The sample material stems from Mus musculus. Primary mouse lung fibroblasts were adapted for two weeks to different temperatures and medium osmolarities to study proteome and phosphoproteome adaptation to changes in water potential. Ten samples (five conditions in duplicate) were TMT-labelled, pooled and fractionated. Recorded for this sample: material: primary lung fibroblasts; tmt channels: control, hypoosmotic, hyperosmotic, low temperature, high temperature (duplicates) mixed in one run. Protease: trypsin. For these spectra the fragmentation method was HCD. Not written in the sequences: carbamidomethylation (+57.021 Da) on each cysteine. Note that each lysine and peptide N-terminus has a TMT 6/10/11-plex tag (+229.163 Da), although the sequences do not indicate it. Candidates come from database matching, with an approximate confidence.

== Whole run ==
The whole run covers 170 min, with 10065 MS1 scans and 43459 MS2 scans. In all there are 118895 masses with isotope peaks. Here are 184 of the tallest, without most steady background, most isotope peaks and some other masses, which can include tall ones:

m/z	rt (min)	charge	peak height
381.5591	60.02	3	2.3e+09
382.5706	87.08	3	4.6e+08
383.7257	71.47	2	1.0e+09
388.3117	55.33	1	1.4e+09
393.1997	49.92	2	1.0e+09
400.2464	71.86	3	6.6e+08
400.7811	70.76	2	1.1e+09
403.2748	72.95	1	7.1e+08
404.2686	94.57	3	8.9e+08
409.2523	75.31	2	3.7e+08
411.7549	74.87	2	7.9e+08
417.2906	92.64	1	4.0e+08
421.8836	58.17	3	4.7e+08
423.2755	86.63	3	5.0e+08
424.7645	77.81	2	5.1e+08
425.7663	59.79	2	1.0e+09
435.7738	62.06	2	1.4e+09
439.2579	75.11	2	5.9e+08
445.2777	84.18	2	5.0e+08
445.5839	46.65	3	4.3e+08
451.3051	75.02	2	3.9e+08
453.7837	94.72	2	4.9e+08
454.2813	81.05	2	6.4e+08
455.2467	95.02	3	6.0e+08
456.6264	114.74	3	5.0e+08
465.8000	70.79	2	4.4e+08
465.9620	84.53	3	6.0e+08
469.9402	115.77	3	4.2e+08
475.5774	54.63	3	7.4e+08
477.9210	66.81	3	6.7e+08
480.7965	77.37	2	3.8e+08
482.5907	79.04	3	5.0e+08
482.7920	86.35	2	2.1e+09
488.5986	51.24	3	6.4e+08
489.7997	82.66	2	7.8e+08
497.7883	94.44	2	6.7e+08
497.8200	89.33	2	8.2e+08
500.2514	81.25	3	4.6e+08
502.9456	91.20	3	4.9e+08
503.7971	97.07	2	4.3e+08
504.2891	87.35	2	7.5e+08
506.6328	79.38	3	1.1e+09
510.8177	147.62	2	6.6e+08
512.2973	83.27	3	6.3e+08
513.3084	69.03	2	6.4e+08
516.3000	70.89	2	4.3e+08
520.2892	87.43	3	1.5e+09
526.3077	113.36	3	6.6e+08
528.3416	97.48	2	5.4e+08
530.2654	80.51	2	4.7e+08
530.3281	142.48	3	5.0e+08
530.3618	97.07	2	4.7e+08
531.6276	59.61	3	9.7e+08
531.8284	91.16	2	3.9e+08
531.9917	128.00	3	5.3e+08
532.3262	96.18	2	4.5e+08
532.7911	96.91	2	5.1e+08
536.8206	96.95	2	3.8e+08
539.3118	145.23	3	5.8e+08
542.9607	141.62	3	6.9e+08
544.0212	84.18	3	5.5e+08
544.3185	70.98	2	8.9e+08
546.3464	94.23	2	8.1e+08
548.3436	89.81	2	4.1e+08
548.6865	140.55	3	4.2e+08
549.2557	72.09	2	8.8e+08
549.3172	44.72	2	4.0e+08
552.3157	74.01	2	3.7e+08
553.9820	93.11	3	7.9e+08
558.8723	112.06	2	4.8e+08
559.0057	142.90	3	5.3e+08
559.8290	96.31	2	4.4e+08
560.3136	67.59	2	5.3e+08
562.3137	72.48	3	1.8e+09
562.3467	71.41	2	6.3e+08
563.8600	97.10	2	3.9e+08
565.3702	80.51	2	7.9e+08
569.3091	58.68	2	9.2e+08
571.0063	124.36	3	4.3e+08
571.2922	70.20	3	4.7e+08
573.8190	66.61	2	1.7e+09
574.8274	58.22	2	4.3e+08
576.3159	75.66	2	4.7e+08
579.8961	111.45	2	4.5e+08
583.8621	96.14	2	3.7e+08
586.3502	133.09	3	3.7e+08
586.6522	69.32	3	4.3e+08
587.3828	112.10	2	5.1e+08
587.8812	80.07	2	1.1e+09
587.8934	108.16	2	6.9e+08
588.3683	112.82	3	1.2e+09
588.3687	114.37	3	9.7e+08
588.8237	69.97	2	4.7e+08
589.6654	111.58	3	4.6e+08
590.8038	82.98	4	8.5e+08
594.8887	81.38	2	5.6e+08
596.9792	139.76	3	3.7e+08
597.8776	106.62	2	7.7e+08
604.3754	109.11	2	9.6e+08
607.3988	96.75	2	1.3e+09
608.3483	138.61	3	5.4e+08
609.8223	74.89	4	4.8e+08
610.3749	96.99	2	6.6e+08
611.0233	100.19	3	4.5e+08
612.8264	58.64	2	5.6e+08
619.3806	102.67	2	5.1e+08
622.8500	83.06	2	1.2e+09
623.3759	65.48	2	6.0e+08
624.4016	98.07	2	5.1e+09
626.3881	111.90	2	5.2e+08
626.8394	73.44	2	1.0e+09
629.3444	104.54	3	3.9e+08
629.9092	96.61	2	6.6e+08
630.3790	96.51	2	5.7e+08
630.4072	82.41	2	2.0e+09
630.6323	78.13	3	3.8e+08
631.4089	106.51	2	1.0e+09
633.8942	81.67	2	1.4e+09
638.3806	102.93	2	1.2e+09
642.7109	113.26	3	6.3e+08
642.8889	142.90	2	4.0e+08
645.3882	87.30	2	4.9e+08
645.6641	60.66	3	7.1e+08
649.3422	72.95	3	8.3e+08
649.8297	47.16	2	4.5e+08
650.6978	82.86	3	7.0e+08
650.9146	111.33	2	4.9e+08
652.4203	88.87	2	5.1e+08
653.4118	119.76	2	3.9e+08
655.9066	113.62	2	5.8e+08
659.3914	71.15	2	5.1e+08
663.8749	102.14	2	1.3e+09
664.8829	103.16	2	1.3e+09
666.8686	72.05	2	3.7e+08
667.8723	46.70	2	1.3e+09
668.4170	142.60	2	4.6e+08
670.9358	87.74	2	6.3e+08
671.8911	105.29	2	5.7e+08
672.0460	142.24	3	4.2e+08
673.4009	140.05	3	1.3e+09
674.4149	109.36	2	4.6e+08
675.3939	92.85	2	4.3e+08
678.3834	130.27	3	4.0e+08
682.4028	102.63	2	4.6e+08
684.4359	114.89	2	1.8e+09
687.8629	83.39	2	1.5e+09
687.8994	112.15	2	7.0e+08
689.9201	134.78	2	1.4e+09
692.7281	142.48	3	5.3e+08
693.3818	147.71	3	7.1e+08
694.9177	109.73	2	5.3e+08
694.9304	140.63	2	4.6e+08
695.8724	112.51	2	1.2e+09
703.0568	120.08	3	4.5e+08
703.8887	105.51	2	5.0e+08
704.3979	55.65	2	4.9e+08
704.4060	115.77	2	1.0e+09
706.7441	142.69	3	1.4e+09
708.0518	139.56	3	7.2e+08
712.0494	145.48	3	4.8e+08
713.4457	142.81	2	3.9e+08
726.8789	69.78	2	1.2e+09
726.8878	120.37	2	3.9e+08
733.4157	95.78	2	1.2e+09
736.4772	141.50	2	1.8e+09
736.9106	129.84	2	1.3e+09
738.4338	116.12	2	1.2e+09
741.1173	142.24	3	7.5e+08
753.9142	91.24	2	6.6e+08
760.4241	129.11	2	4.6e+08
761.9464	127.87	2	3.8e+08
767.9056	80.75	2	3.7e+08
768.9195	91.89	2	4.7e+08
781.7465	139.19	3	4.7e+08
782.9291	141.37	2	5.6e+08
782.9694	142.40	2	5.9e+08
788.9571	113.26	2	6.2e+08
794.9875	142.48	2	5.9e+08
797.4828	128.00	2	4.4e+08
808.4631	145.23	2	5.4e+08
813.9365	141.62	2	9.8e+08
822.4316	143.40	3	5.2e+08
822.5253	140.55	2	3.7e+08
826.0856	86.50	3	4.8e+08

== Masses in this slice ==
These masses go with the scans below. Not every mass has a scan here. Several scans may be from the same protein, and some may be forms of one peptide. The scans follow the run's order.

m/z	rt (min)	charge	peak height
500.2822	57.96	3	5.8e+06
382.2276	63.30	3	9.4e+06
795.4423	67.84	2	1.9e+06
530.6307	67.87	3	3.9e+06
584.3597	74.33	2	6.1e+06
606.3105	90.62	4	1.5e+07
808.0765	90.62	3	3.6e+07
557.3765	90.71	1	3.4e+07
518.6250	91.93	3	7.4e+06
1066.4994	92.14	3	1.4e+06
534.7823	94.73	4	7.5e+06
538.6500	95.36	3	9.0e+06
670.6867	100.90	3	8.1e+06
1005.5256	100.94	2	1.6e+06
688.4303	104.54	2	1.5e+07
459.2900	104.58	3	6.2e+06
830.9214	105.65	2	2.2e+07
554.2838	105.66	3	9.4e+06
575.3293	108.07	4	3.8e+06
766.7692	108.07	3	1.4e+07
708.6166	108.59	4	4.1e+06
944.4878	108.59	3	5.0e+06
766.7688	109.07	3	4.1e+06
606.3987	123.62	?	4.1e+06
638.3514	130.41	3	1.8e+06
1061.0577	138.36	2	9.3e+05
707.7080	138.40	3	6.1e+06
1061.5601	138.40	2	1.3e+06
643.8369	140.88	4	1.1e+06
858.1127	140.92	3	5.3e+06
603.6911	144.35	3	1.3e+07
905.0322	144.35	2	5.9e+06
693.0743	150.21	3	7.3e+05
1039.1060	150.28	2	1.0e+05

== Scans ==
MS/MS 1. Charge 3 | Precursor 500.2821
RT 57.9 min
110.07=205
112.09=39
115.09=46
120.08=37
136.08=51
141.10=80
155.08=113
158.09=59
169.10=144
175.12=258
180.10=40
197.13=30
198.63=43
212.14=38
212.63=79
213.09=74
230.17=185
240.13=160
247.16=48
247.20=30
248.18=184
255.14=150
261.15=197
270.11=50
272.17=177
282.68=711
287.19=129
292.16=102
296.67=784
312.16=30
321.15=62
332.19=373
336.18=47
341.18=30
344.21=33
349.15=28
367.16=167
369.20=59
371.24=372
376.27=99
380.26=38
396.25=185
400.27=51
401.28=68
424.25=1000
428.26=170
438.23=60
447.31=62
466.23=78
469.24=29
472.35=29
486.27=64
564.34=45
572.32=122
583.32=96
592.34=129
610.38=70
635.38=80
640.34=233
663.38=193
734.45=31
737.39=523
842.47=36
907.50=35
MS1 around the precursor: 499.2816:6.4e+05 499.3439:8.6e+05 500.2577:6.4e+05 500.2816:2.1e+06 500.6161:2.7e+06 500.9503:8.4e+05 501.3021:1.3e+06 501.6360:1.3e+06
Best candidate: GHPAAVPGPDVPR [almost certain]
From: Melanoma-associated antigen E1 (Magee1, Q6PCZ4)
Peak identities: immonium H 110.07, immonium R-NH3 112.09, int PA-CO 141.10, int PG 155.08, y1-NH3 158.09, int PA 169.10, y1 175.12, int VP 197.13, b2^2+ 212.63, int PD 213.09, tag ion 230.17, int PAA 240.13, y2-NH3 255.14, b3^2+ 261.15, int GPD 270.11, y2 272.17, b1 287.19, y5^2+ 292.16, b4^2+ 296.67, int PDV 312.16, b5^2+ 332.19, int PGPD 367.16, y7^2+ 369.20, y3 371.24, a2 396.25, b2 424.25, int PGPDV 466.23, y4-NH3 469.24, y4 486.27, a4 564.34, y5 583.32, b4 592.34, a5 635.38, y6 640.34, b5 663.38, y7 737.39, y9 907.50

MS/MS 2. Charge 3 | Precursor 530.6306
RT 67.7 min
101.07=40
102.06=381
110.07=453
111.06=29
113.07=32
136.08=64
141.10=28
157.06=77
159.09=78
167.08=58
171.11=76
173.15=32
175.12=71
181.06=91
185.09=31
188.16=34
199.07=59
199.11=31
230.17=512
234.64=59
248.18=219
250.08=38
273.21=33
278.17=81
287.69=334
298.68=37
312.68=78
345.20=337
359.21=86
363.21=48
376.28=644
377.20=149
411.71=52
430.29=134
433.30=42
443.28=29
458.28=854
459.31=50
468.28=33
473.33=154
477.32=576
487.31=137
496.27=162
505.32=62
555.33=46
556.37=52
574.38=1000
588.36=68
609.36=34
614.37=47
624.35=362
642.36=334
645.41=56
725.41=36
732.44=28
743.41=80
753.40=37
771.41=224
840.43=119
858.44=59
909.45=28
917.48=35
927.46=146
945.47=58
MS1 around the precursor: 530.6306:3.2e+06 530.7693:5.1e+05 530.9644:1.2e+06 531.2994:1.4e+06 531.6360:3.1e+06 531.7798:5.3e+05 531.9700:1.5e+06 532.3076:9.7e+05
Best candidate: DLPSESSAPTK [almost certain]
From: PDZ domain-containing protein 8 (Pdzd8, B9EJ80)
Peak identities: immonium E 102.06, int PS-H2O 167.08, int PT-CO 171.11, int PS 185.09, int PT 199.11, tag ion 230.17, y3^2+ 287.69, b1 345.20, y1 376.28, a2 430.29, b2 458.28, y2-H2O 459.31, y2 477.32, b3 555.33, y3-H2O 556.37, y3 574.38, a4 614.37, b4-H2O 624.35, b4 642.36, y4 645.41, y5 732.44, a5 743.41, b5-H2O 753.40, b5 771.41, b6-H2O 840.43, b6 858.44, a7 917.48, b7-H2O 927.46, b7 945.47

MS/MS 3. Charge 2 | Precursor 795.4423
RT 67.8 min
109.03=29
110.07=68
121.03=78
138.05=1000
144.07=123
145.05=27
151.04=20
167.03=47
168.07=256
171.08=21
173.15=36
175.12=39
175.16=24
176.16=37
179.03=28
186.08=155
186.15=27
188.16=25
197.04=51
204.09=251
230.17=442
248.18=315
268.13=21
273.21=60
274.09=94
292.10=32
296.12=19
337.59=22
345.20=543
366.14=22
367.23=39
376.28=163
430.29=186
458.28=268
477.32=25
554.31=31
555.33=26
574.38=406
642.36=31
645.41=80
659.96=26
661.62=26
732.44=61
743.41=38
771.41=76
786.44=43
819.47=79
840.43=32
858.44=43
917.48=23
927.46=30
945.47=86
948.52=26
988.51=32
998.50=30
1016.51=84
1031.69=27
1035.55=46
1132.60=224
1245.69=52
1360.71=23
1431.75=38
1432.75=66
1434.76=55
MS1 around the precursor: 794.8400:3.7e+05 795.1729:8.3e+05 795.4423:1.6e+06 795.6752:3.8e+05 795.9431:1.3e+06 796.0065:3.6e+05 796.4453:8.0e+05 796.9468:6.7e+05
The same neutral mass as scan 2, at another charge and at about the same time. Recurring here: that scan's b5, b6, b7, y1, y2, y3, y4 and y5.
Best candidate: DLPSESSAPTK [almost certain]
From: PDZ domain-containing protein 8 (Pdzd8, B9EJ80)
Peak identities: tag ion 230.17, b1 345.20, y1 376.28, a2 430.29, b2 458.28, y2 477.32, b3 555.33, y3 574.38, b4 642.36, y4 645.41, y5 732.44, a5 743.41, b5 771.41, p-H2O^2+ 786.44, y6 819.47, b6-H2O 840.43, b6 858.44, a7 917.48, b7-H2O 927.46, b7 945.47, y7 948.52, a8 988.51, b8-H2O 998.50, b8 1016.51, y8 1035.55, y9 1132.60, y10 1245.69

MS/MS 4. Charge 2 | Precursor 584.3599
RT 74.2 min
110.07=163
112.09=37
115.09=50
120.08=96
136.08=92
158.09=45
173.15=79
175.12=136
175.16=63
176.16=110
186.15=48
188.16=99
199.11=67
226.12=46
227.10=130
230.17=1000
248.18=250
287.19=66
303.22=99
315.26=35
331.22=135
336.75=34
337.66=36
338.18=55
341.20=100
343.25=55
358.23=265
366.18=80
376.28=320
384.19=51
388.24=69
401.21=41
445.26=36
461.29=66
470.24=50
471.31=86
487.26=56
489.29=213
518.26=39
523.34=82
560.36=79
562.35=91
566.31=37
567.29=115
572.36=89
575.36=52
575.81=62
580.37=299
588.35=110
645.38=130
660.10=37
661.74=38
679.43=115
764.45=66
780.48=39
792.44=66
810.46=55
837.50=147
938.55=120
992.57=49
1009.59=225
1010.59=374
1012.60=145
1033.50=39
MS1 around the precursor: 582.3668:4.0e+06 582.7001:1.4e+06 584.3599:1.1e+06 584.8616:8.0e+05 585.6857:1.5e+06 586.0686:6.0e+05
Best candidate: TGTVGFK [almost certain]
From: Ras-related protein Rab-34 (Rab34, Q64008)
Peak identities: immonium F 120.08, tag ion 230.17, a1 303.22, b1 331.22, y1 376.28, b2 388.24, a3 461.29, b3 489.29, y2 523.34, a4 560.36, p-H2O^2+ 575.36, y3 580.37, b4 588.35, b5 645.38, y4 679.43, a6 764.45, y5 780.48, b6 792.44, y6 837.50

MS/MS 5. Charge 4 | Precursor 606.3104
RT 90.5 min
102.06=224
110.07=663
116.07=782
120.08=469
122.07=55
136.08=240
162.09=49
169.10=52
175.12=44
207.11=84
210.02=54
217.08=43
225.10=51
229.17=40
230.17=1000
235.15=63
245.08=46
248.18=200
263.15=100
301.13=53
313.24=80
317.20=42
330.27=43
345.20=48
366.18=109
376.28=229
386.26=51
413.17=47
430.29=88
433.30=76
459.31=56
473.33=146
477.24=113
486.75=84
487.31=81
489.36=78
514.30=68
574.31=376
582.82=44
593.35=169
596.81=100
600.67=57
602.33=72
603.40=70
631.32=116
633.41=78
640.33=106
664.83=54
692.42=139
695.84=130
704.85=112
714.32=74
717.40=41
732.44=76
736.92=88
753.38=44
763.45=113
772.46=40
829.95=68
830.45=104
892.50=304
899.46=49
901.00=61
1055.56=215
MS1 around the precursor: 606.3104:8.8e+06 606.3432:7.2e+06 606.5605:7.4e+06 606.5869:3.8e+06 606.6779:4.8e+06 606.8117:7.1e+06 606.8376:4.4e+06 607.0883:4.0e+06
Best candidate: SLYVAEYHSEPAEDEKP [almost certain]
From: Probable ATP-dependent RNA helicase DDX6 (Ddx6, P54823)
Peak identities: immonium E 102.06, immonium H 110.07, y1 116.07, immonium Y 136.08, int PA 169.10, int SE 217.08, int HS 225.10, tag ion 230.17, int ED 245.08, int YH 301.13, b1 317.20, int PAED 413.17, b2 430.29, int EK-CO 459.31, y2 473.33, int EK 487.31, b3 593.35, b8^2+ 596.81, int DEK 602.33, b9-H2O^2+ 631.32, b9^2+ 640.33, b4 692.42, b10-H2O^2+ 695.84, b10^2+ 704.85, y4 717.40, b11^2+ 753.38, b5 763.45, b6 892.50, y6-H2O 899.46, b7 1055.56

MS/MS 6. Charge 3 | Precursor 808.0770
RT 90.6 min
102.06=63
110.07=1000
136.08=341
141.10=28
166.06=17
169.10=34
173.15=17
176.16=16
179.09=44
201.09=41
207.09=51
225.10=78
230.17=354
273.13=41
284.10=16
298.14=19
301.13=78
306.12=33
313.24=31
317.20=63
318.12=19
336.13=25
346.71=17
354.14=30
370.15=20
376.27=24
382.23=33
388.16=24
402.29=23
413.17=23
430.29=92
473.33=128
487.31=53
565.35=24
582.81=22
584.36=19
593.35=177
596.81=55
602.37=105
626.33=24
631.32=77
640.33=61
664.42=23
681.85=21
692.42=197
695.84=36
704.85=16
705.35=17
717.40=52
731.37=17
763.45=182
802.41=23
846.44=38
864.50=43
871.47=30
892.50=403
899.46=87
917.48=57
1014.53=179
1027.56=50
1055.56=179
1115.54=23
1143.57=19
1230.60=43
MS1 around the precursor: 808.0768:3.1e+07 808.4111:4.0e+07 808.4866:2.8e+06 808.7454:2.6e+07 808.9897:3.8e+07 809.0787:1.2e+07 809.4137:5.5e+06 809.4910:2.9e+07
Same neutral mass as scan 5, at another charge and at about the same time. The peaks in common include scan 5's b5, b6, b7, b8^2+, b9^2+, b10^2+, y2 and y4.
Best candidate: SLYVAEYHSEPAEDEKP [almost certain]
From: Probable ATP-dependent RNA helicase DDX6 (Ddx6, P54823)
Peak identities: immonium E 102.06, immonium H 110.07, immonium Y 136.08, int PA-CO 141.10, int PA 169.10, int AE 201.09, int HS-H2O 207.09, int HS 225.10, tag ion 230.17, int YH-CO 273.13, int EPA 298.14, int YH 301.13, b1 317.20, int HSE-H2O 336.13, int HSE 354.14, int YHS-H2O 370.15, int YHS 388.16, a2 402.29, int PAED 413.17, b2 430.29, y2 473.33, int EK 487.31, a3 565.35, y3-H2O 584.36, b3 593.35, b8^2+ 596.81, y3 602.37, b9-H2O^2+ 631.32, b9^2+ 640.33, a4 664.42, b4 692.42, b10-H2O^2+ 695.84, b10^2+ 704.85, b10^2+ M+1 705.35, y4 717.40, int EDEK 731.37, b5 763.45, y5 846.44, a6 864.50, b6 892.50, y6-H2O 899.46, y6 917.48, y7 1014.53, a7 1027.56, b7 1055.56, y8 1143.57, y9 1230.60

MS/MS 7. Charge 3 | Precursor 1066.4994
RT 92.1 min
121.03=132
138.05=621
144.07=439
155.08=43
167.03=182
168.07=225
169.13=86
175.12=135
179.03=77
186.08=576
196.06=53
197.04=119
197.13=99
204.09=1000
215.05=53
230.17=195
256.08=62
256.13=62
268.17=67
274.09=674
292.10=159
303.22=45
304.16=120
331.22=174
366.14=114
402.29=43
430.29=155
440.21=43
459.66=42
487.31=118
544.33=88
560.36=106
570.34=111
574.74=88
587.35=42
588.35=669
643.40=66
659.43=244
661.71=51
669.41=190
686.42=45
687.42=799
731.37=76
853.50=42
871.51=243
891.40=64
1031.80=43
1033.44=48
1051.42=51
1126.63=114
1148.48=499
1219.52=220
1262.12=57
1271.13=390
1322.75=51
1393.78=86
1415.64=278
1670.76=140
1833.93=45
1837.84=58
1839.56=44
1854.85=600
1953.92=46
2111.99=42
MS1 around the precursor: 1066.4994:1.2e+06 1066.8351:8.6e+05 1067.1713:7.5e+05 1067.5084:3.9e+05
Best candidate: TVGTVPSPGTPVAPCCGQLEER, carrying O-linked sugar of composition HexNAc1Hex1NeuAc1 (+656.228 Da) at an undetermined site [highly likely]
From: EMILIN-2 (Emilin2, D0ESZ4)
Peak identities: HexNAc fragment oxonium 138.05, HexNAc fragment oxonium 144.07, int PG 155.08, HexNAc-2H2O oxonium 168.07, int VP-CO 169.13, y1 175.12, HexNAc-H2O oxonium 186.08, int VP 197.13, HexNAc oxonium 204.09, tag ion 230.17, int PGT 256.13, int PVA 268.17, NeuAc-H2O oxonium 274.09, NeuAc oxonium 292.10, a1 303.22, y2 304.16, b1 331.22, HexHexNAc oxonium 366.14, a2 402.29, b2 430.29, int PSPGT 440.21, b3 487.31, a4 560.36, b4-H2O 570.34, y9^2+ 574.74, b4 588.35, a5 659.43, b5-H2O 669.41, b5 687.42, y6 731.37, b7-H2O 853.50, b7 871.51, y7 891.40, y8 1051.42, b10 1126.63, y9 1148.48, y10 1219.52, Y0^2+ 1271.13, b12 1322.75, b13 1393.78, y12 1415.64, y15 1670.76, y17 1854.85, y18 1953.92, y20 2111.99

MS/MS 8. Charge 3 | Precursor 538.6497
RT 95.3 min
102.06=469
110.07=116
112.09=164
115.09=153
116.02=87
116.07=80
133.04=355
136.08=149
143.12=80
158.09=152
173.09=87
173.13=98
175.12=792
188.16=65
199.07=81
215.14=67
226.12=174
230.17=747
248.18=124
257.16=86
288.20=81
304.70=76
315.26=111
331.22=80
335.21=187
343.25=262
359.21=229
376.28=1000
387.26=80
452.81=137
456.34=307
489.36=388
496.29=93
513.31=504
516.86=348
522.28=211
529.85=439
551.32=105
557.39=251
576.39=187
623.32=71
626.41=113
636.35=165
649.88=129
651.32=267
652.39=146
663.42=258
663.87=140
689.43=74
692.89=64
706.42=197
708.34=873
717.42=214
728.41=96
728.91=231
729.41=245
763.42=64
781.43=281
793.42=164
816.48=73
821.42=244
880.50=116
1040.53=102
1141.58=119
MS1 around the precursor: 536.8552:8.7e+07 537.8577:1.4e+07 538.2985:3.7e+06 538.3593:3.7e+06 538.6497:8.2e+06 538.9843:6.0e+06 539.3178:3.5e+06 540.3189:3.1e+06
Best candidate: LLTCVERPQLR [almost certain]
From: Serine/threonine-protein phosphatase 6 regulatory subunit 1 (Ppp6r1, Q7TSI3)
Peak identities: immonium E 102.06, immonium R-NH3 112.09, immonium C(cam) 133.04, y1-NH3 158.09, y1 175.12, tag ion 230.17, y4^2+ 257.16, y2 288.20, a1 315.26, y5^2+ 335.21, b1 343.25, b2 456.34, y4-NH3 496.29, y4 513.31, b7^2+ 551.32, b3 557.39, y10^2+ 636.35, y5-NH3 652.39, b9^2+ 663.87, b4 717.42, y6-NH3 781.43, b5 816.48, y7-NH3 880.50, y8-NH3 1040.53, y9-NH3 1141.58

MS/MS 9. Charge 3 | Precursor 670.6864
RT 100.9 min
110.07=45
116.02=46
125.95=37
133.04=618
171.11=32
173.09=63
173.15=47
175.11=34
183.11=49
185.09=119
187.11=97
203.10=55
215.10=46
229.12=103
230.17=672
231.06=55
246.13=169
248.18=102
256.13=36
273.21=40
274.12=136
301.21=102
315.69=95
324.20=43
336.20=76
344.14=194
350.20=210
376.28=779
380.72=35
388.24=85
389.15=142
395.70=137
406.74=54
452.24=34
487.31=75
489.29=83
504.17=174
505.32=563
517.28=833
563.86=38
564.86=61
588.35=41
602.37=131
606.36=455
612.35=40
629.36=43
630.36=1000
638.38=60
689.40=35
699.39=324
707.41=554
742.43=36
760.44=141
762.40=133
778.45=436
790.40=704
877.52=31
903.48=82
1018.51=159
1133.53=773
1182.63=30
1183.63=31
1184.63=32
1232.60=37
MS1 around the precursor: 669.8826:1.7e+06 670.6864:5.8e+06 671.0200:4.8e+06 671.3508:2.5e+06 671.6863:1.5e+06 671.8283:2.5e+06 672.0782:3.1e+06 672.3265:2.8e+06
Best candidate: ASEICLDDVATTEK [almost certain]
From: Nischarin (Nisch, Q80TM9)
Peak identities: immonium C(cam) 133.04, int VA 171.11, int AT 173.09, int TT-CO 175.11, int TT-H2O 185.09, int DV-CO 187.11, int TT 203.10, int DV 215.10, int LD 229.12, tag ion 230.17, int DD 231.06, int IC-CO 246.13, a1 273.21, int IC 274.12, b1 301.21, int LDD 344.14, y1 376.28, y5-H2O^2+ 380.72, b2 388.24, int CLD 389.15, y2-H2O 487.31, a3 489.29, int CLDD 504.17, y2 505.32, b3 517.28, y3-H2O 588.35, a4 602.37, y3 606.36, b4-H2O 612.35, b4 630.36, y4-H2O 689.40, y4 707.41, y5-H2O 760.44, a5 762.40, y5 778.45, b5 790.40, y6 877.52, b6 903.48, b7 1018.51, b8 1133.53, b9 1232.60

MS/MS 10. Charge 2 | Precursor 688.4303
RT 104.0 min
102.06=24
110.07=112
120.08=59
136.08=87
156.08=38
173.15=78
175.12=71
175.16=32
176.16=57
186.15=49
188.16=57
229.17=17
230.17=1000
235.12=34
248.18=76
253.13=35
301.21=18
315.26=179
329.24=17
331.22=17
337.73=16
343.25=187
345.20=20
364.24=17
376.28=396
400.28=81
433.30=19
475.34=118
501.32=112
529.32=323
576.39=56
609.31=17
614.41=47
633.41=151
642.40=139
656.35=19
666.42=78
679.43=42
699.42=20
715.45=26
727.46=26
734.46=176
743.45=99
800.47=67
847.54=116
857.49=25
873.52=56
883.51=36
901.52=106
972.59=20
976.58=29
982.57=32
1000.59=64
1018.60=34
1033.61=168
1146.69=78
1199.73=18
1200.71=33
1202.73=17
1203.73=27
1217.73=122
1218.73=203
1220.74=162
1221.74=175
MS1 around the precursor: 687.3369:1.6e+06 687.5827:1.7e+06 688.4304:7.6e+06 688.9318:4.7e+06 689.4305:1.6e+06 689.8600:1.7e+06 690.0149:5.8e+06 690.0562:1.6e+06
Best candidate: LGELTGTVK [almost certain]
From: Mitochondrial import inner membrane translocase subunit TIM44 (Timm44, O35857)
Peak identities: immonium E 102.06, tag ion 230.17, a1 315.26, b1 343.25, y1 376.28, b2 400.28, y2 475.34, a3 501.32, b3 529.32, y3 576.39, a4 614.41, y4 633.41, b4 642.40, a5 715.45, y5 734.46, b5 743.45, b6 800.47, y6 847.54, a7 873.52, b7-H2O 883.51, b7 901.52, a8 972.59, y7 976.58, b8-H2O 982.57, b8 1000.59, y8 1033.61

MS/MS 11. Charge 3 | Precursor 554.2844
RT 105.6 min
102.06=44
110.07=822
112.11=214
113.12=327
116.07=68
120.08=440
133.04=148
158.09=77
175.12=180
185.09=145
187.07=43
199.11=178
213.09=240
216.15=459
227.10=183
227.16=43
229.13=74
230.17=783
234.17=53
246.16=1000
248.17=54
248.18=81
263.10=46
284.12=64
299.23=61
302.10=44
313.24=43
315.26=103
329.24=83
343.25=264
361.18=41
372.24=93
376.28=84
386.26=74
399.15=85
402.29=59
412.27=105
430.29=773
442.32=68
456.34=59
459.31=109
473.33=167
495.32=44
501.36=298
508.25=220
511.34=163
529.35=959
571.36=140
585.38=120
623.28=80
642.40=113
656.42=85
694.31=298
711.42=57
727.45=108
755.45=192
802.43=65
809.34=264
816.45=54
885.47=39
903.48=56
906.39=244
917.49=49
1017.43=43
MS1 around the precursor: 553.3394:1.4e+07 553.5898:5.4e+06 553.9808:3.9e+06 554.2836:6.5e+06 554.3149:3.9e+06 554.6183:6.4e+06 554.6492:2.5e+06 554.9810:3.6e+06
Best candidate: LSVPEPDADFDAR [almost certain]
From: EMILIN-2 (Emilin2, D0ESZ4)
Peak identities: immonium E 102.06, immonium F 120.08, y1-NH3 158.09, y1 175.12, int PD-CO 185.09, int DA 187.07, int PE-CO 199.11, int PD 213.09, int PE 227.10, y2-NH3 229.13, tag ion 230.17, y2 246.16, int DF 263.10, int PDA 284.12, int DAD 302.10, a1 315.26, b1 343.25, y3 361.18, int PDAD 399.15, a2 402.29, b2-H2O 412.27, b2 430.29, a3 501.36, y4 508.25, b3-H2O 511.34, b3 529.35, y5 623.28, y6 694.31, a5 727.45, b5 755.45, y7 809.34, y8 906.39, y9-H2O 1017.43

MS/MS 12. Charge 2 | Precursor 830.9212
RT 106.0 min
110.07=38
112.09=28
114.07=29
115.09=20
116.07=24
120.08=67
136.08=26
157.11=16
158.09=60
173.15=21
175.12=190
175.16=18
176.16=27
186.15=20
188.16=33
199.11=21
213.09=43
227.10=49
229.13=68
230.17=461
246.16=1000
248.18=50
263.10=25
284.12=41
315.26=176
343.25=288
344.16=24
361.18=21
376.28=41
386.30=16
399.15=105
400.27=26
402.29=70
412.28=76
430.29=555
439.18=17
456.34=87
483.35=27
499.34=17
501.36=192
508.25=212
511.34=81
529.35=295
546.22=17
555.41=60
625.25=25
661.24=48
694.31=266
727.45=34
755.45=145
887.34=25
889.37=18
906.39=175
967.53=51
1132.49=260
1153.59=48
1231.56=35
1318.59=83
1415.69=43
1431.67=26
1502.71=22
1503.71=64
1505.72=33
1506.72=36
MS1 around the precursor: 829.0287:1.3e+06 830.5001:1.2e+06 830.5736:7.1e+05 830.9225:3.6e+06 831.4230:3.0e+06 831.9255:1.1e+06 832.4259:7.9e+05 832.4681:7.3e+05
The same neutral mass as scan 11, in a different charge state and at about the same time. Recurring here: scan 11's b3, b5, y1, y2, y3, y4, y6 and y8.
Best candidate: LSVPEPDADFDAR [almost certain]
From: EMILIN-2 (Emilin2, D0ESZ4)
Peak identities: immonium R-NH3 112.09, immonium F 120.08, y1-H2O 157.11, y1-NH3 158.09, y1 175.12, int PE-CO 199.11, int PD 213.09, int PE 227.10, y2-NH3 229.13, tag ion 230.17, y2 246.16, int DF 263.10, int PDA 284.12, a1 315.26, b1 343.25, y3-NH3 344.16, y3 361.18, int PDAD 399.15, a2 402.29, b2-H2O 412.28, b2 430.29, int PEPD 439.18, a3 501.36, y4 508.25, b3-H2O 511.34, b3 529.35, int PDADF 546.22, int PEPDAD 625.25, int PDADFD 661.24, y6 694.31, a5 727.45, b5 755.45, y8-NH3 889.37, y8 906.39, b7 967.53, y10 1132.49, b9 1153.59, y11 1231.56, y12 1318.59, b11 1415.69

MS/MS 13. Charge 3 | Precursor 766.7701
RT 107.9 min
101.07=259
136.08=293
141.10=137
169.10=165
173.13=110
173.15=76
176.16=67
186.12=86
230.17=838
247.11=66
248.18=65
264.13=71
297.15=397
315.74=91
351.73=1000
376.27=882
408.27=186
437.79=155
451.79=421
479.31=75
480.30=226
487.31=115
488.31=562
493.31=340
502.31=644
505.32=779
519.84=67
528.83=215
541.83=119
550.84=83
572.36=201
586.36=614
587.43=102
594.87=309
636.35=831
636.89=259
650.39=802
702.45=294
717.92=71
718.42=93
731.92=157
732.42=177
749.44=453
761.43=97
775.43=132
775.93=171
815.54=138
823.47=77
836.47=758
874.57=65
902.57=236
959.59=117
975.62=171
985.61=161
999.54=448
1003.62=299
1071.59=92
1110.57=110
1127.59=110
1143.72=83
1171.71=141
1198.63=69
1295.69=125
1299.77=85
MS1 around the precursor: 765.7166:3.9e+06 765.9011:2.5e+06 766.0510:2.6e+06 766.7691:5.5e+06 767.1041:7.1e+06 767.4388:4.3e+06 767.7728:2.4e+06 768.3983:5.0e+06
Best candidate: KDLSTPAQYSLMEK [almost certain]
From: Ras-related protein Rab-34 (Rab34, Q64008)
Peak identities: immonium Q 101.07, immonium Y 136.08, int PA-CO 141.10, int PA 169.10, tag ion 230.17, int PAQ 297.15, b2^2+ 351.73, y1 376.27, b3^2+ 408.27, b4^2+ 451.79, y2-H2O 487.31, b5-H2O^2+ 493.31, b5^2+ 502.31, y2 505.32, b6-H2O^2+ 541.83, b6^2+ 550.84, b7^2+ 586.36, b1 587.43, y3 636.35, b8^2+ 650.39, b2 702.45, b9^2+ 731.92, y4-NH3 732.42, y4 749.44, b10^2+ 775.43, b10^2+ M+1 775.93, b3 815.54, b11-NH3^2+ 823.47, y5 836.47, a4 874.57, b4 902.57, a5 975.62, b5-H2O 985.61, y6 999.54, b5 1003.62, y7-NH3 1110.57, y7 1127.59, a7 1143.72, b7 1171.71, y8 1198.63, y9 1295.69, b8 1299.77

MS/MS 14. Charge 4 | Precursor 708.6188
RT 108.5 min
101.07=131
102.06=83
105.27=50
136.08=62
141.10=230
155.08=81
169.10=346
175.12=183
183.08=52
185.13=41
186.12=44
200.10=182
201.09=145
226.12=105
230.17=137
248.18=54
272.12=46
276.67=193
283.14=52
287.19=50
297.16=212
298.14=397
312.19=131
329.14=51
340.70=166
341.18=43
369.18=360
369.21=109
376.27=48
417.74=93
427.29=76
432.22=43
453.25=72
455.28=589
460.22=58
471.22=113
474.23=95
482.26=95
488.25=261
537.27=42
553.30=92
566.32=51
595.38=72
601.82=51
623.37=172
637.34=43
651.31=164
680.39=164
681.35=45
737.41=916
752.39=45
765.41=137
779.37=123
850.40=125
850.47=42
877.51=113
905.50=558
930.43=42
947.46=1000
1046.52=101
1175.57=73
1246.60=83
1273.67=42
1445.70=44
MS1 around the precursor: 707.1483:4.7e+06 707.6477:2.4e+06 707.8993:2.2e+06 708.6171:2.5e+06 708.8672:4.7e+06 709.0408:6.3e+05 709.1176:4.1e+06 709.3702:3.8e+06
Best candidate: GPAPAGGPAPAEALAQAEVPAQYPSER [almost certain]
From: Nischarin (Nisch, Q80TM9)
Peak identities: immonium Q 101.07, immonium E 102.06, immonium Y 136.08, int PA-CO 141.10, int GP 155.08, int PA 169.10, y1 175.12, int AE-H2O 183.08, int AL 185.13, int AQ 200.10, int AE 201.09, int PAG 226.12, tag ion 230.17, int AEA 272.12, int PAGG 283.14, b1 287.19, int PAQ 297.16, int PAE 298.14, int QAE 329.14, int APAE 369.18, a3 427.29, b3 455.28, int PAQY 460.22, y4-NH3 471.22, y8^2+ 474.23, int PAEAL 482.26, y4 488.25, int PAPAEA 537.27, int PAEALA 553.30, a5 595.38, b5 623.37, y5 651.31, b6 680.39, b7 737.41, y6 779.37, y7 850.40, a9 877.51, b9 905.50, y8-NH3 930.43, y8 947.46, y9 1046.52, y10 1175.57, y11 1246.60, b13 1273.67, y13 1445.70

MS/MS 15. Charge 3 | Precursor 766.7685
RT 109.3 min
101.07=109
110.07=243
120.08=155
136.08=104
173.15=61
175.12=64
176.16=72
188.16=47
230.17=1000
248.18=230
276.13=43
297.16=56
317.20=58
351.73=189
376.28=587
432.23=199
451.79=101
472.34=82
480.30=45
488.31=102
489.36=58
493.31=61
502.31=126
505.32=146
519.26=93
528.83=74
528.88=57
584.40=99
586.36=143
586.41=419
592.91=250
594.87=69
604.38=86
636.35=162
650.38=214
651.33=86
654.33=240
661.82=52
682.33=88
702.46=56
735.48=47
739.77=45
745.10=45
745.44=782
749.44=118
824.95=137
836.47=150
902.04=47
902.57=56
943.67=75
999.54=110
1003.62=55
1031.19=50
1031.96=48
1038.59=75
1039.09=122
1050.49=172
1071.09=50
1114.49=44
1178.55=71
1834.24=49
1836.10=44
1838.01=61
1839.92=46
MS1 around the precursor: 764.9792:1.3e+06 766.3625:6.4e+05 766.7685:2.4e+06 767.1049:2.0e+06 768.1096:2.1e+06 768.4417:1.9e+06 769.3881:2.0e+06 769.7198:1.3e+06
The same precursor as scan 13. Shared peaks include scan 13's b7^2+, b8^2+, y1, y2, y3, y4, y5 and y6.
Best candidate: KDLSTPAQYSLMEK [almost certain]
From: Ras-related protein Rab-34 (Rab34, Q64008)
Peak identities: immonium Q 101.07, immonium Y 136.08, tag ion 230.17, int PAQ 297.16, b2^2+ 351.73, y1 376.28, b4^2+ 451.79, b5-H2O^2+ 493.31, b5^2+ 502.31, y2 505.32, b7^2+ 586.36, y3 636.35, b8^2+ 650.38, b2 702.46, y4 749.44, y5 836.47, b4 902.57, y6 999.54, b5 1003.62

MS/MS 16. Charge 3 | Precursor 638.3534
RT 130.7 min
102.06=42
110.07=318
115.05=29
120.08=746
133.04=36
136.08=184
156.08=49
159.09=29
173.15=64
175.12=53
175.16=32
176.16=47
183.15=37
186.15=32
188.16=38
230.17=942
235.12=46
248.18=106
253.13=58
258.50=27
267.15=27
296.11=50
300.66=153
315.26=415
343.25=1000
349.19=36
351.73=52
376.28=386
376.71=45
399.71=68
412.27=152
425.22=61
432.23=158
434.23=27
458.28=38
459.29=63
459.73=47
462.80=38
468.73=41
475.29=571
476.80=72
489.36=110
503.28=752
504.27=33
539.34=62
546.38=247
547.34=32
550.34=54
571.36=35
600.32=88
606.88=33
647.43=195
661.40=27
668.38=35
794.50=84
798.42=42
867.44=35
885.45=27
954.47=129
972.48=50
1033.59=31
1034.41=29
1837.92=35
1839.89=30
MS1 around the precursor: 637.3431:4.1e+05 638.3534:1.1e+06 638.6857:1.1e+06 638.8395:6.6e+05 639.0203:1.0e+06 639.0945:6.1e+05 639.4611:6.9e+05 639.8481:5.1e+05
Best candidate: SDAPPTSSFFTGLK [almost certain]
From: SH3 domain-binding protein 4 (Sh3bp4, Q921I6)
Peak identities: immonium F 120.08, tag ion 230.17, y1 376.28, b2 432.23, y2 489.36, y3 546.38, b4 600.32, y4 647.43, y5 794.50, b6 798.42, b7-H2O 867.44, b7 885.45, b8-H2O 954.47, b8 972.48

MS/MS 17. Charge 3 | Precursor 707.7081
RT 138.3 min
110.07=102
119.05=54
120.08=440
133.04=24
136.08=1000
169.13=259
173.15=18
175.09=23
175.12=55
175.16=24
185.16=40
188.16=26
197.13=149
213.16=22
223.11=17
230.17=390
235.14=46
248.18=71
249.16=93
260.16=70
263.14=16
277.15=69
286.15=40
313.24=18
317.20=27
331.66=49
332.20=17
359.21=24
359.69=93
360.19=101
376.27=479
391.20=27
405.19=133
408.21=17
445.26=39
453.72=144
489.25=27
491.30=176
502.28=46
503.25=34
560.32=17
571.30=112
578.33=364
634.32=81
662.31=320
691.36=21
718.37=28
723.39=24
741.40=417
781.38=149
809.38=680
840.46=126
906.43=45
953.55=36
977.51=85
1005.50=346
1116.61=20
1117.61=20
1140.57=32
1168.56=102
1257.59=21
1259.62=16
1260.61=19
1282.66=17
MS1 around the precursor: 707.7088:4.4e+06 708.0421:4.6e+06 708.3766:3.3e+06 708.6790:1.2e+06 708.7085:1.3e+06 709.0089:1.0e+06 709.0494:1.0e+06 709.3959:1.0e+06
Best candidate: SQGCFPVYLVYSDK [almost certain]
From: Nischarin (Nisch, Q80TM9)
Peak identities: immonium F 120.08, immonium C(cam) 133.04, immonium Y 136.08, int PV-CO 169.13, int LV-CO 185.16, int PV 197.13, int LV 213.16, tag ion 230.17, int VY-CO 235.14, int YL-CO 249.16, int VY 263.14, int YL 277.15, b1 317.20, int PVY 360.19, y1 376.27, b2 445.26, y2 491.30, b3 502.28, y3-H2O 560.32, y3 578.33, a4 634.32, b4 662.31, y4-H2O 723.39, y4 741.40, a5 781.38, b5 809.38, y5 840.46, b6 906.43, y6 953.55, a7 977.51, b7 1005.50, y7 1116.61, y7 M+1 1117.61, a8 1140.57, b8 1168.56

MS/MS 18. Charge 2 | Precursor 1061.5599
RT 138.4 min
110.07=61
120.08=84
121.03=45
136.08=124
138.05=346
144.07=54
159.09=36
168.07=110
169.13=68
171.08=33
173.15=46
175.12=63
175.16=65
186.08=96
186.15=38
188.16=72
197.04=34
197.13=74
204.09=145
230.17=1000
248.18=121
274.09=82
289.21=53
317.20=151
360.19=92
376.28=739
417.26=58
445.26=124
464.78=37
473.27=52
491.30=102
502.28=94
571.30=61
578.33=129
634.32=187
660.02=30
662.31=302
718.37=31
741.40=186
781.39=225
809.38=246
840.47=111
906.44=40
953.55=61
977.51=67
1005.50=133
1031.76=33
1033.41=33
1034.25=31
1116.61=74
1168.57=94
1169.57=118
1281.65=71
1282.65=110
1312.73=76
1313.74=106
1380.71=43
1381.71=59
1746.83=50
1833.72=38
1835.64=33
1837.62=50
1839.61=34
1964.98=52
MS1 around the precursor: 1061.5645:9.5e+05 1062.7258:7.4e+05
Best candidate: SQGCFPVYLVYSDK at M+1 [almost certain]
From: Nischarin (Nisch, Q80TM9)
Peak identities: immonium F 120.08, immonium Y 136.08, int PV-CO 169.13, int PV 197.13, tag ion 230.17, a1 289.21, b1 317.20, int PVY 360.19, y1 376.28, a2 417.26, b2 445.26, int PVYL 473.27, y2 491.30, b3 502.28, y3 578.33, a4 634.32, b4 662.31, y4 741.40, a5 781.39, b5 809.38, y5 840.47, b6 906.44, y6 953.55, a7 977.51, b7 1005.50, y7 1116.61, b8 1168.57, b8 M+1 1169.57, b9 1281.65, b9 M+1 1282.65, y9 1312.73, y9 M+1 1313.74, b10 1380.71, b10 M+1 1381.71

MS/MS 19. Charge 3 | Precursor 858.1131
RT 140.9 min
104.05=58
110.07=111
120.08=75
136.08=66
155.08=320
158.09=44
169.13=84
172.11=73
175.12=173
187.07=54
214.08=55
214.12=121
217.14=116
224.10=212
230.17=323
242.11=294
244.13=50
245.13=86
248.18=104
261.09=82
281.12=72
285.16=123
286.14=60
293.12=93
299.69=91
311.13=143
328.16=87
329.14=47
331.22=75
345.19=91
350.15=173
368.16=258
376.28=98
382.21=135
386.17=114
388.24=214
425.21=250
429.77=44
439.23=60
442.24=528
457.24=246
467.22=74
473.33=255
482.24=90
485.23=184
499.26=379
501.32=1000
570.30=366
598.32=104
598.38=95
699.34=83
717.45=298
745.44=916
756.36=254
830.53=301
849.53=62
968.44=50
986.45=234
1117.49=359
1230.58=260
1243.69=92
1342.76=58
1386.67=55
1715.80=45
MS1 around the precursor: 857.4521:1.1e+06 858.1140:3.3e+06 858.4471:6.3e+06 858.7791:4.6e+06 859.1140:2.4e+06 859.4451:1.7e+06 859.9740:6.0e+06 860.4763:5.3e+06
Best candidate: TGLPFLPGSSGVIMETGEAGPP[+15.9949]GR [almost certain]
From: EMILIN-2 (Emilin2, D0ESZ4)
Peak identities: immonium M 104.05, immonium F 120.08, int PG 155.08, y1-NH3 158.09, y1 175.12, int GE 187.07, int PGS-H2O 224.10, tag ion 230.17, int PGS 242.11, int SGV 244.13, int PF 245.13, int ME 261.09, y3-NH3 328.16, int PGSS 329.14, b1 331.22, y3 345.19, int PGSSG 386.17, b2 388.24, y4-NH3 425.21, y4 442.24, a3 473.33, y5-NH3 482.24, int PGSSGV 485.23, y5 499.26, b3 501.32, y6 570.30, b4 598.38, y7 699.34, a5 717.45, b5 745.44, y8 756.36, y10-H2O 968.44, y10 986.45, y11 1117.49, y12 1230.58, b11 1243.69, b12 1342.76, y14 1386.67

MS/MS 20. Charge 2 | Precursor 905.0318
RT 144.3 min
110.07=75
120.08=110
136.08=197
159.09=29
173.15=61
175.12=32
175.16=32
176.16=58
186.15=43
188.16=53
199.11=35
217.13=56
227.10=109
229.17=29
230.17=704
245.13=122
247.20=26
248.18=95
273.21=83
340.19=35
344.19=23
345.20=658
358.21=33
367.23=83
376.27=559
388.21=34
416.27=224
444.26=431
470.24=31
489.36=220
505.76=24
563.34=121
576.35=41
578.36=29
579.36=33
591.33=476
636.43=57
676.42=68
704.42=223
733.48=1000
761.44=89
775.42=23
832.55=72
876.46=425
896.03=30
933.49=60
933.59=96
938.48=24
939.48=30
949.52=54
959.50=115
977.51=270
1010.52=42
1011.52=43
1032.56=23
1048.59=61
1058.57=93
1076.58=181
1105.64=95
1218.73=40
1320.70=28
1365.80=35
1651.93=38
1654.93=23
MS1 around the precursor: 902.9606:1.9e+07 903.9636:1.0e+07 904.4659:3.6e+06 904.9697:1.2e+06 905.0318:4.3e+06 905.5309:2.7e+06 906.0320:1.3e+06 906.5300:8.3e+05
Best candidate: DVFLGDTVPFIK [almost certain]
From: PDZ domain-containing protein 8 (Pdzd8, B9EJ80)
Peak identities: immonium F 120.08, int PF-CO 217.13, tag ion 230.17, int PF 245.13, int VPF 344.19, b1 345.20, int PFI 358.21, y1 376.27, a2 416.27, b2 444.26, y2 489.36, a3 563.34, b3 591.33, y3 636.43, a4 676.42, b4 704.42, y4 733.48, b5 761.44, y5 832.55, b6 876.46, p-H2O^2+ 896.03, y6 933.59, a7 949.52, b7-H2O 959.50, b7 977.51, a8 1048.59, b8-H2O 1058.57, b8 1076.58, y8 1105.64, y9 1218.73, b10 1320.70, y10 1365.80

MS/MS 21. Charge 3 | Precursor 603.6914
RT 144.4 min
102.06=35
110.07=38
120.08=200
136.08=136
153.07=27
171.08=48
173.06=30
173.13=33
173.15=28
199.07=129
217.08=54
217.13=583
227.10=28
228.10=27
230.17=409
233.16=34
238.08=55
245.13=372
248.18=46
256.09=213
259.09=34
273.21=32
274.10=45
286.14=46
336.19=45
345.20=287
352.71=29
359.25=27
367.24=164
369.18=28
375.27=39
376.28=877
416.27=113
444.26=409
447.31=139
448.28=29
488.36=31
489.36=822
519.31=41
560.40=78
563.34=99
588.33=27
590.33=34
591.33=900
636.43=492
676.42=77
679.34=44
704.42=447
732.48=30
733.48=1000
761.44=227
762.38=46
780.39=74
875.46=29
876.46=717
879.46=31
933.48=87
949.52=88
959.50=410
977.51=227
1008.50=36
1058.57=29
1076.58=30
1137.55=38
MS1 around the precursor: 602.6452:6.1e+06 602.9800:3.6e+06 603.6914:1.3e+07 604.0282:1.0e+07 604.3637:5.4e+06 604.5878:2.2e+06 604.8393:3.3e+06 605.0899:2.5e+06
The same neutral mass as scan 20, in a different charge state and at about the same time. Shared peaks include that scan's b5, b6, b7, b8, y1, y2, y3 and y4.
Best candidate: DVFLGDTVPFIK [almost certain]
From: PDZ domain-containing protein 8 (Pdzd8, B9EJ80)
Peak identities: immonium F 120.08, int GD 173.06, int DT-H2O 199.07, int DT 217.08, int PF-CO 217.13, tag ion 230.17, int PF 245.13, int GDT-H2O 256.09, int GDT 274.10, int LGD 286.14, b1 345.20, y1-NH3 359.25, y4^2+ 367.24, y1 376.28, a2 416.27, b2 444.26, y2 489.36, a3 563.34, b3 591.33, y3 636.43, a4 676.42, b4 704.42, y4 733.48, b5 761.44, b6 876.46, a7 949.52, b7-H2O 959.50, b7 977.51, b8-H2O 1058.57, b8 1076.58

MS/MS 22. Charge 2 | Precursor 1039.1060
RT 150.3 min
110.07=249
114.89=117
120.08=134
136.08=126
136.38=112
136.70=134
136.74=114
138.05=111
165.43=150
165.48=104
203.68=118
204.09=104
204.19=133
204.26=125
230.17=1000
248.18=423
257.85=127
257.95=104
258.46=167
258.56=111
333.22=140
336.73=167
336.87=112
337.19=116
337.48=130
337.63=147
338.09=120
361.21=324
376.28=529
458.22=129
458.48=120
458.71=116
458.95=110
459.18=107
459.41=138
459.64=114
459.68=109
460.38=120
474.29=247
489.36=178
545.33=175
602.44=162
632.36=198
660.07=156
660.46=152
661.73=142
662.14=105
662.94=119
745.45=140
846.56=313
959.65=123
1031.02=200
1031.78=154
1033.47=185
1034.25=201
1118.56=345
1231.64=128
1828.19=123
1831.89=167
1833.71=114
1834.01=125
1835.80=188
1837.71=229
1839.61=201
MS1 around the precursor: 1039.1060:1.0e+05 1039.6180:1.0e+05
Best candidate: MIASIEEDLPFLLK [almost certain]
From: MKIAA1621 protein (Pcdhb17, Q80TB2)
Peak identities: immonium F 120.08, tag ion 230.17, a1 333.22, b1 361.21, y1 376.28, b2 474.29, y2 489.36, b3 545.33, y3 602.44, b4 632.36, b5 745.45, y5 846.56, y6 959.65, b8 1118.56, b9 1231.64

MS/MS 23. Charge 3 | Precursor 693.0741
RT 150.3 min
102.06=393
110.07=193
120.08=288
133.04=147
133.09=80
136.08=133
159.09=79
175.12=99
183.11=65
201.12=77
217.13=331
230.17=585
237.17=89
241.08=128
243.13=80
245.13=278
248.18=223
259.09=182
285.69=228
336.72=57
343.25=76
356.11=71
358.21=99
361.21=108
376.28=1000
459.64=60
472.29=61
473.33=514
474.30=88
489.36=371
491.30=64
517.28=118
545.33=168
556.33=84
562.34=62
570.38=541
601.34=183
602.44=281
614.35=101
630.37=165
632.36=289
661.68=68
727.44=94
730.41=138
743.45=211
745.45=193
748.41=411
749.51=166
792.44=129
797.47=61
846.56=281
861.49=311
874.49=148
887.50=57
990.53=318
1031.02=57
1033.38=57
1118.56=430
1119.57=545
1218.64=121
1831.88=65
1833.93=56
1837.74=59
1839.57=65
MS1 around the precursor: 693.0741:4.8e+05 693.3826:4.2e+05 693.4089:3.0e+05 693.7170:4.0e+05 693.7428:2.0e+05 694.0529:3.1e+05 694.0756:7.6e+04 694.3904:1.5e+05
The same neutral mass as scan 22, at another charge and at about the same time. Shared peaks include scan 22's b3, b4, b5, b8, y1, y2, y3 and y5.
Best candidate: MIASIEEDLPFLLK [almost certain]
From: MKIAA1621 protein (Pcdhb17, Q80TB2)
Peak identities: immonium E 102.06, immonium F 120.08, tag ion 230.17, int LPF 358.21, b1 361.21, y1 376.28, b2 474.30, y2 489.36, b3 545.33, y3 602.44, b4-H2O 614.35, b4 632.36, b5-H2O 727.44, b5 745.45, y4 749.51, y5 846.56, b6 874.49, b8 1118.56
Probable second peptide in the scan: ATDLLLDDSLVSLFGNR [z=3] - y1 175.12, b3 517.28, b4 630.37, b5 743.45, y7 792.44

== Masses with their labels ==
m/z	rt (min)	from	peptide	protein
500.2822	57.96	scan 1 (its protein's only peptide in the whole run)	GHPAAVPGPDVPR	Magee1 (rests on one peptide)
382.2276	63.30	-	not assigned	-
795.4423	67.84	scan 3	DLPSESSAPTK	Pdzd8
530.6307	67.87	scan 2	DLPSESSAPTK	Pdzd8
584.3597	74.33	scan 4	TGTVGFK	Rab34
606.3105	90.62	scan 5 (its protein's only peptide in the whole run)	SLYVAEYHSEPAEDEKP	Ddx6 (rests on one peptide)
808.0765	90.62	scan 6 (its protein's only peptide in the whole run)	SLYVAEYHSEPAEDEKP	Ddx6 (rests on one peptide)
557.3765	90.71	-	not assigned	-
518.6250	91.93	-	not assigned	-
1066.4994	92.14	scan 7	TVGTVPSPGTPVAPCCGQLEER + O-linked sugar of composition HexNAc1Hex1NeuAc1 (+656.228 Da) (site open)	Emilin2
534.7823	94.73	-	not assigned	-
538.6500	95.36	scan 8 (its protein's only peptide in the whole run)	LLTCVERPQLR	Ppp6r1 (rests on one peptide)
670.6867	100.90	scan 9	ASEICLDDVATTEK	Nisch
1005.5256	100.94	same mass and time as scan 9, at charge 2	ASEICLDDVATTEK	Nisch
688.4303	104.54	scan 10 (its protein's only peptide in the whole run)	LGELTGTVK	Timm44 (rests on one peptide)
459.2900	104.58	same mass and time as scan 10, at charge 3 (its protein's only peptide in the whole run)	LGELTGTVK	Timm44 (rests on one peptide)
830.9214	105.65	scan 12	LSVPEPDADFDAR	Emilin2
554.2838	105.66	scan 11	LSVPEPDADFDAR	Emilin2
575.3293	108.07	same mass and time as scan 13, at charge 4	KDLSTPAQYSLMEK	Rab34
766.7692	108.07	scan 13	KDLSTPAQYSLMEK	Rab34
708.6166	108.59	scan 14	GPAPAGGPAPAEALAQAEVPAQYPSER	Nisch
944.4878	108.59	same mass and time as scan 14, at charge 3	GPAPAGGPAPAEALAQAEVPAQYPSER	Nisch
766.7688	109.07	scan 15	KDLSTPAQYSLMEK	Rab34
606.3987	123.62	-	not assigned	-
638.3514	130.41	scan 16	SDAPPTSSFFTGLK	Sh3bp4
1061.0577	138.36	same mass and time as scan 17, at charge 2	SQGCFPVYLVYSDK	Nisch
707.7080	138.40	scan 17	SQGCFPVYLVYSDK	Nisch
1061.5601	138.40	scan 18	SQGCFPVYLVYSDK at M+1	Nisch
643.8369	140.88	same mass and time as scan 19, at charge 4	TGLPFLPGSSGVIMETGEAGPP[+15.9949]GR	Emilin2
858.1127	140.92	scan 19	TGLPFLPGSSGVIMETGEAGPP[+15.9949]GR	Emilin2
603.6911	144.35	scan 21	DVFLGDTVPFIK	Pdzd8
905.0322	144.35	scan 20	DVFLGDTVPFIK	Pdzd8
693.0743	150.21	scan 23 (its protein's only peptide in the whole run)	MIASIEEDLPFLLK	Pcdhb17 (rests on one peptide)
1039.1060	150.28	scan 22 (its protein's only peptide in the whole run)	MIASIEEDLPFLLK	Pcdhb17 (rests on one peptide)

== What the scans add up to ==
- Scans 2, 3, 20 and 21: 2 peptides of PDZ domain-containing protein 8 (Pdzd8, B9EJ80). These scans cover residues 146-157 and 653-663 of its 1147 residues.
- Scans 4, 13 and 15: 2 peptides of Ras-related protein Rab-34 (Rab34, Q64008). These scans cover residues 45-51 and 168-181 of its 259 residues.
- Scans 7, 11, 12 and 19: 3 peptides of EMILIN-2 (Emilin2, D0ESZ4). These scans cover residues 442-454, 651-672 and 854-877 of its 1074 residues.
- Scans 9, 14, 17 and 18: 3 peptides of Nischarin (Nisch, Q80TM9). These scans cover residues 434-447, 852-865 and 1173-1199 of its 1593 residues.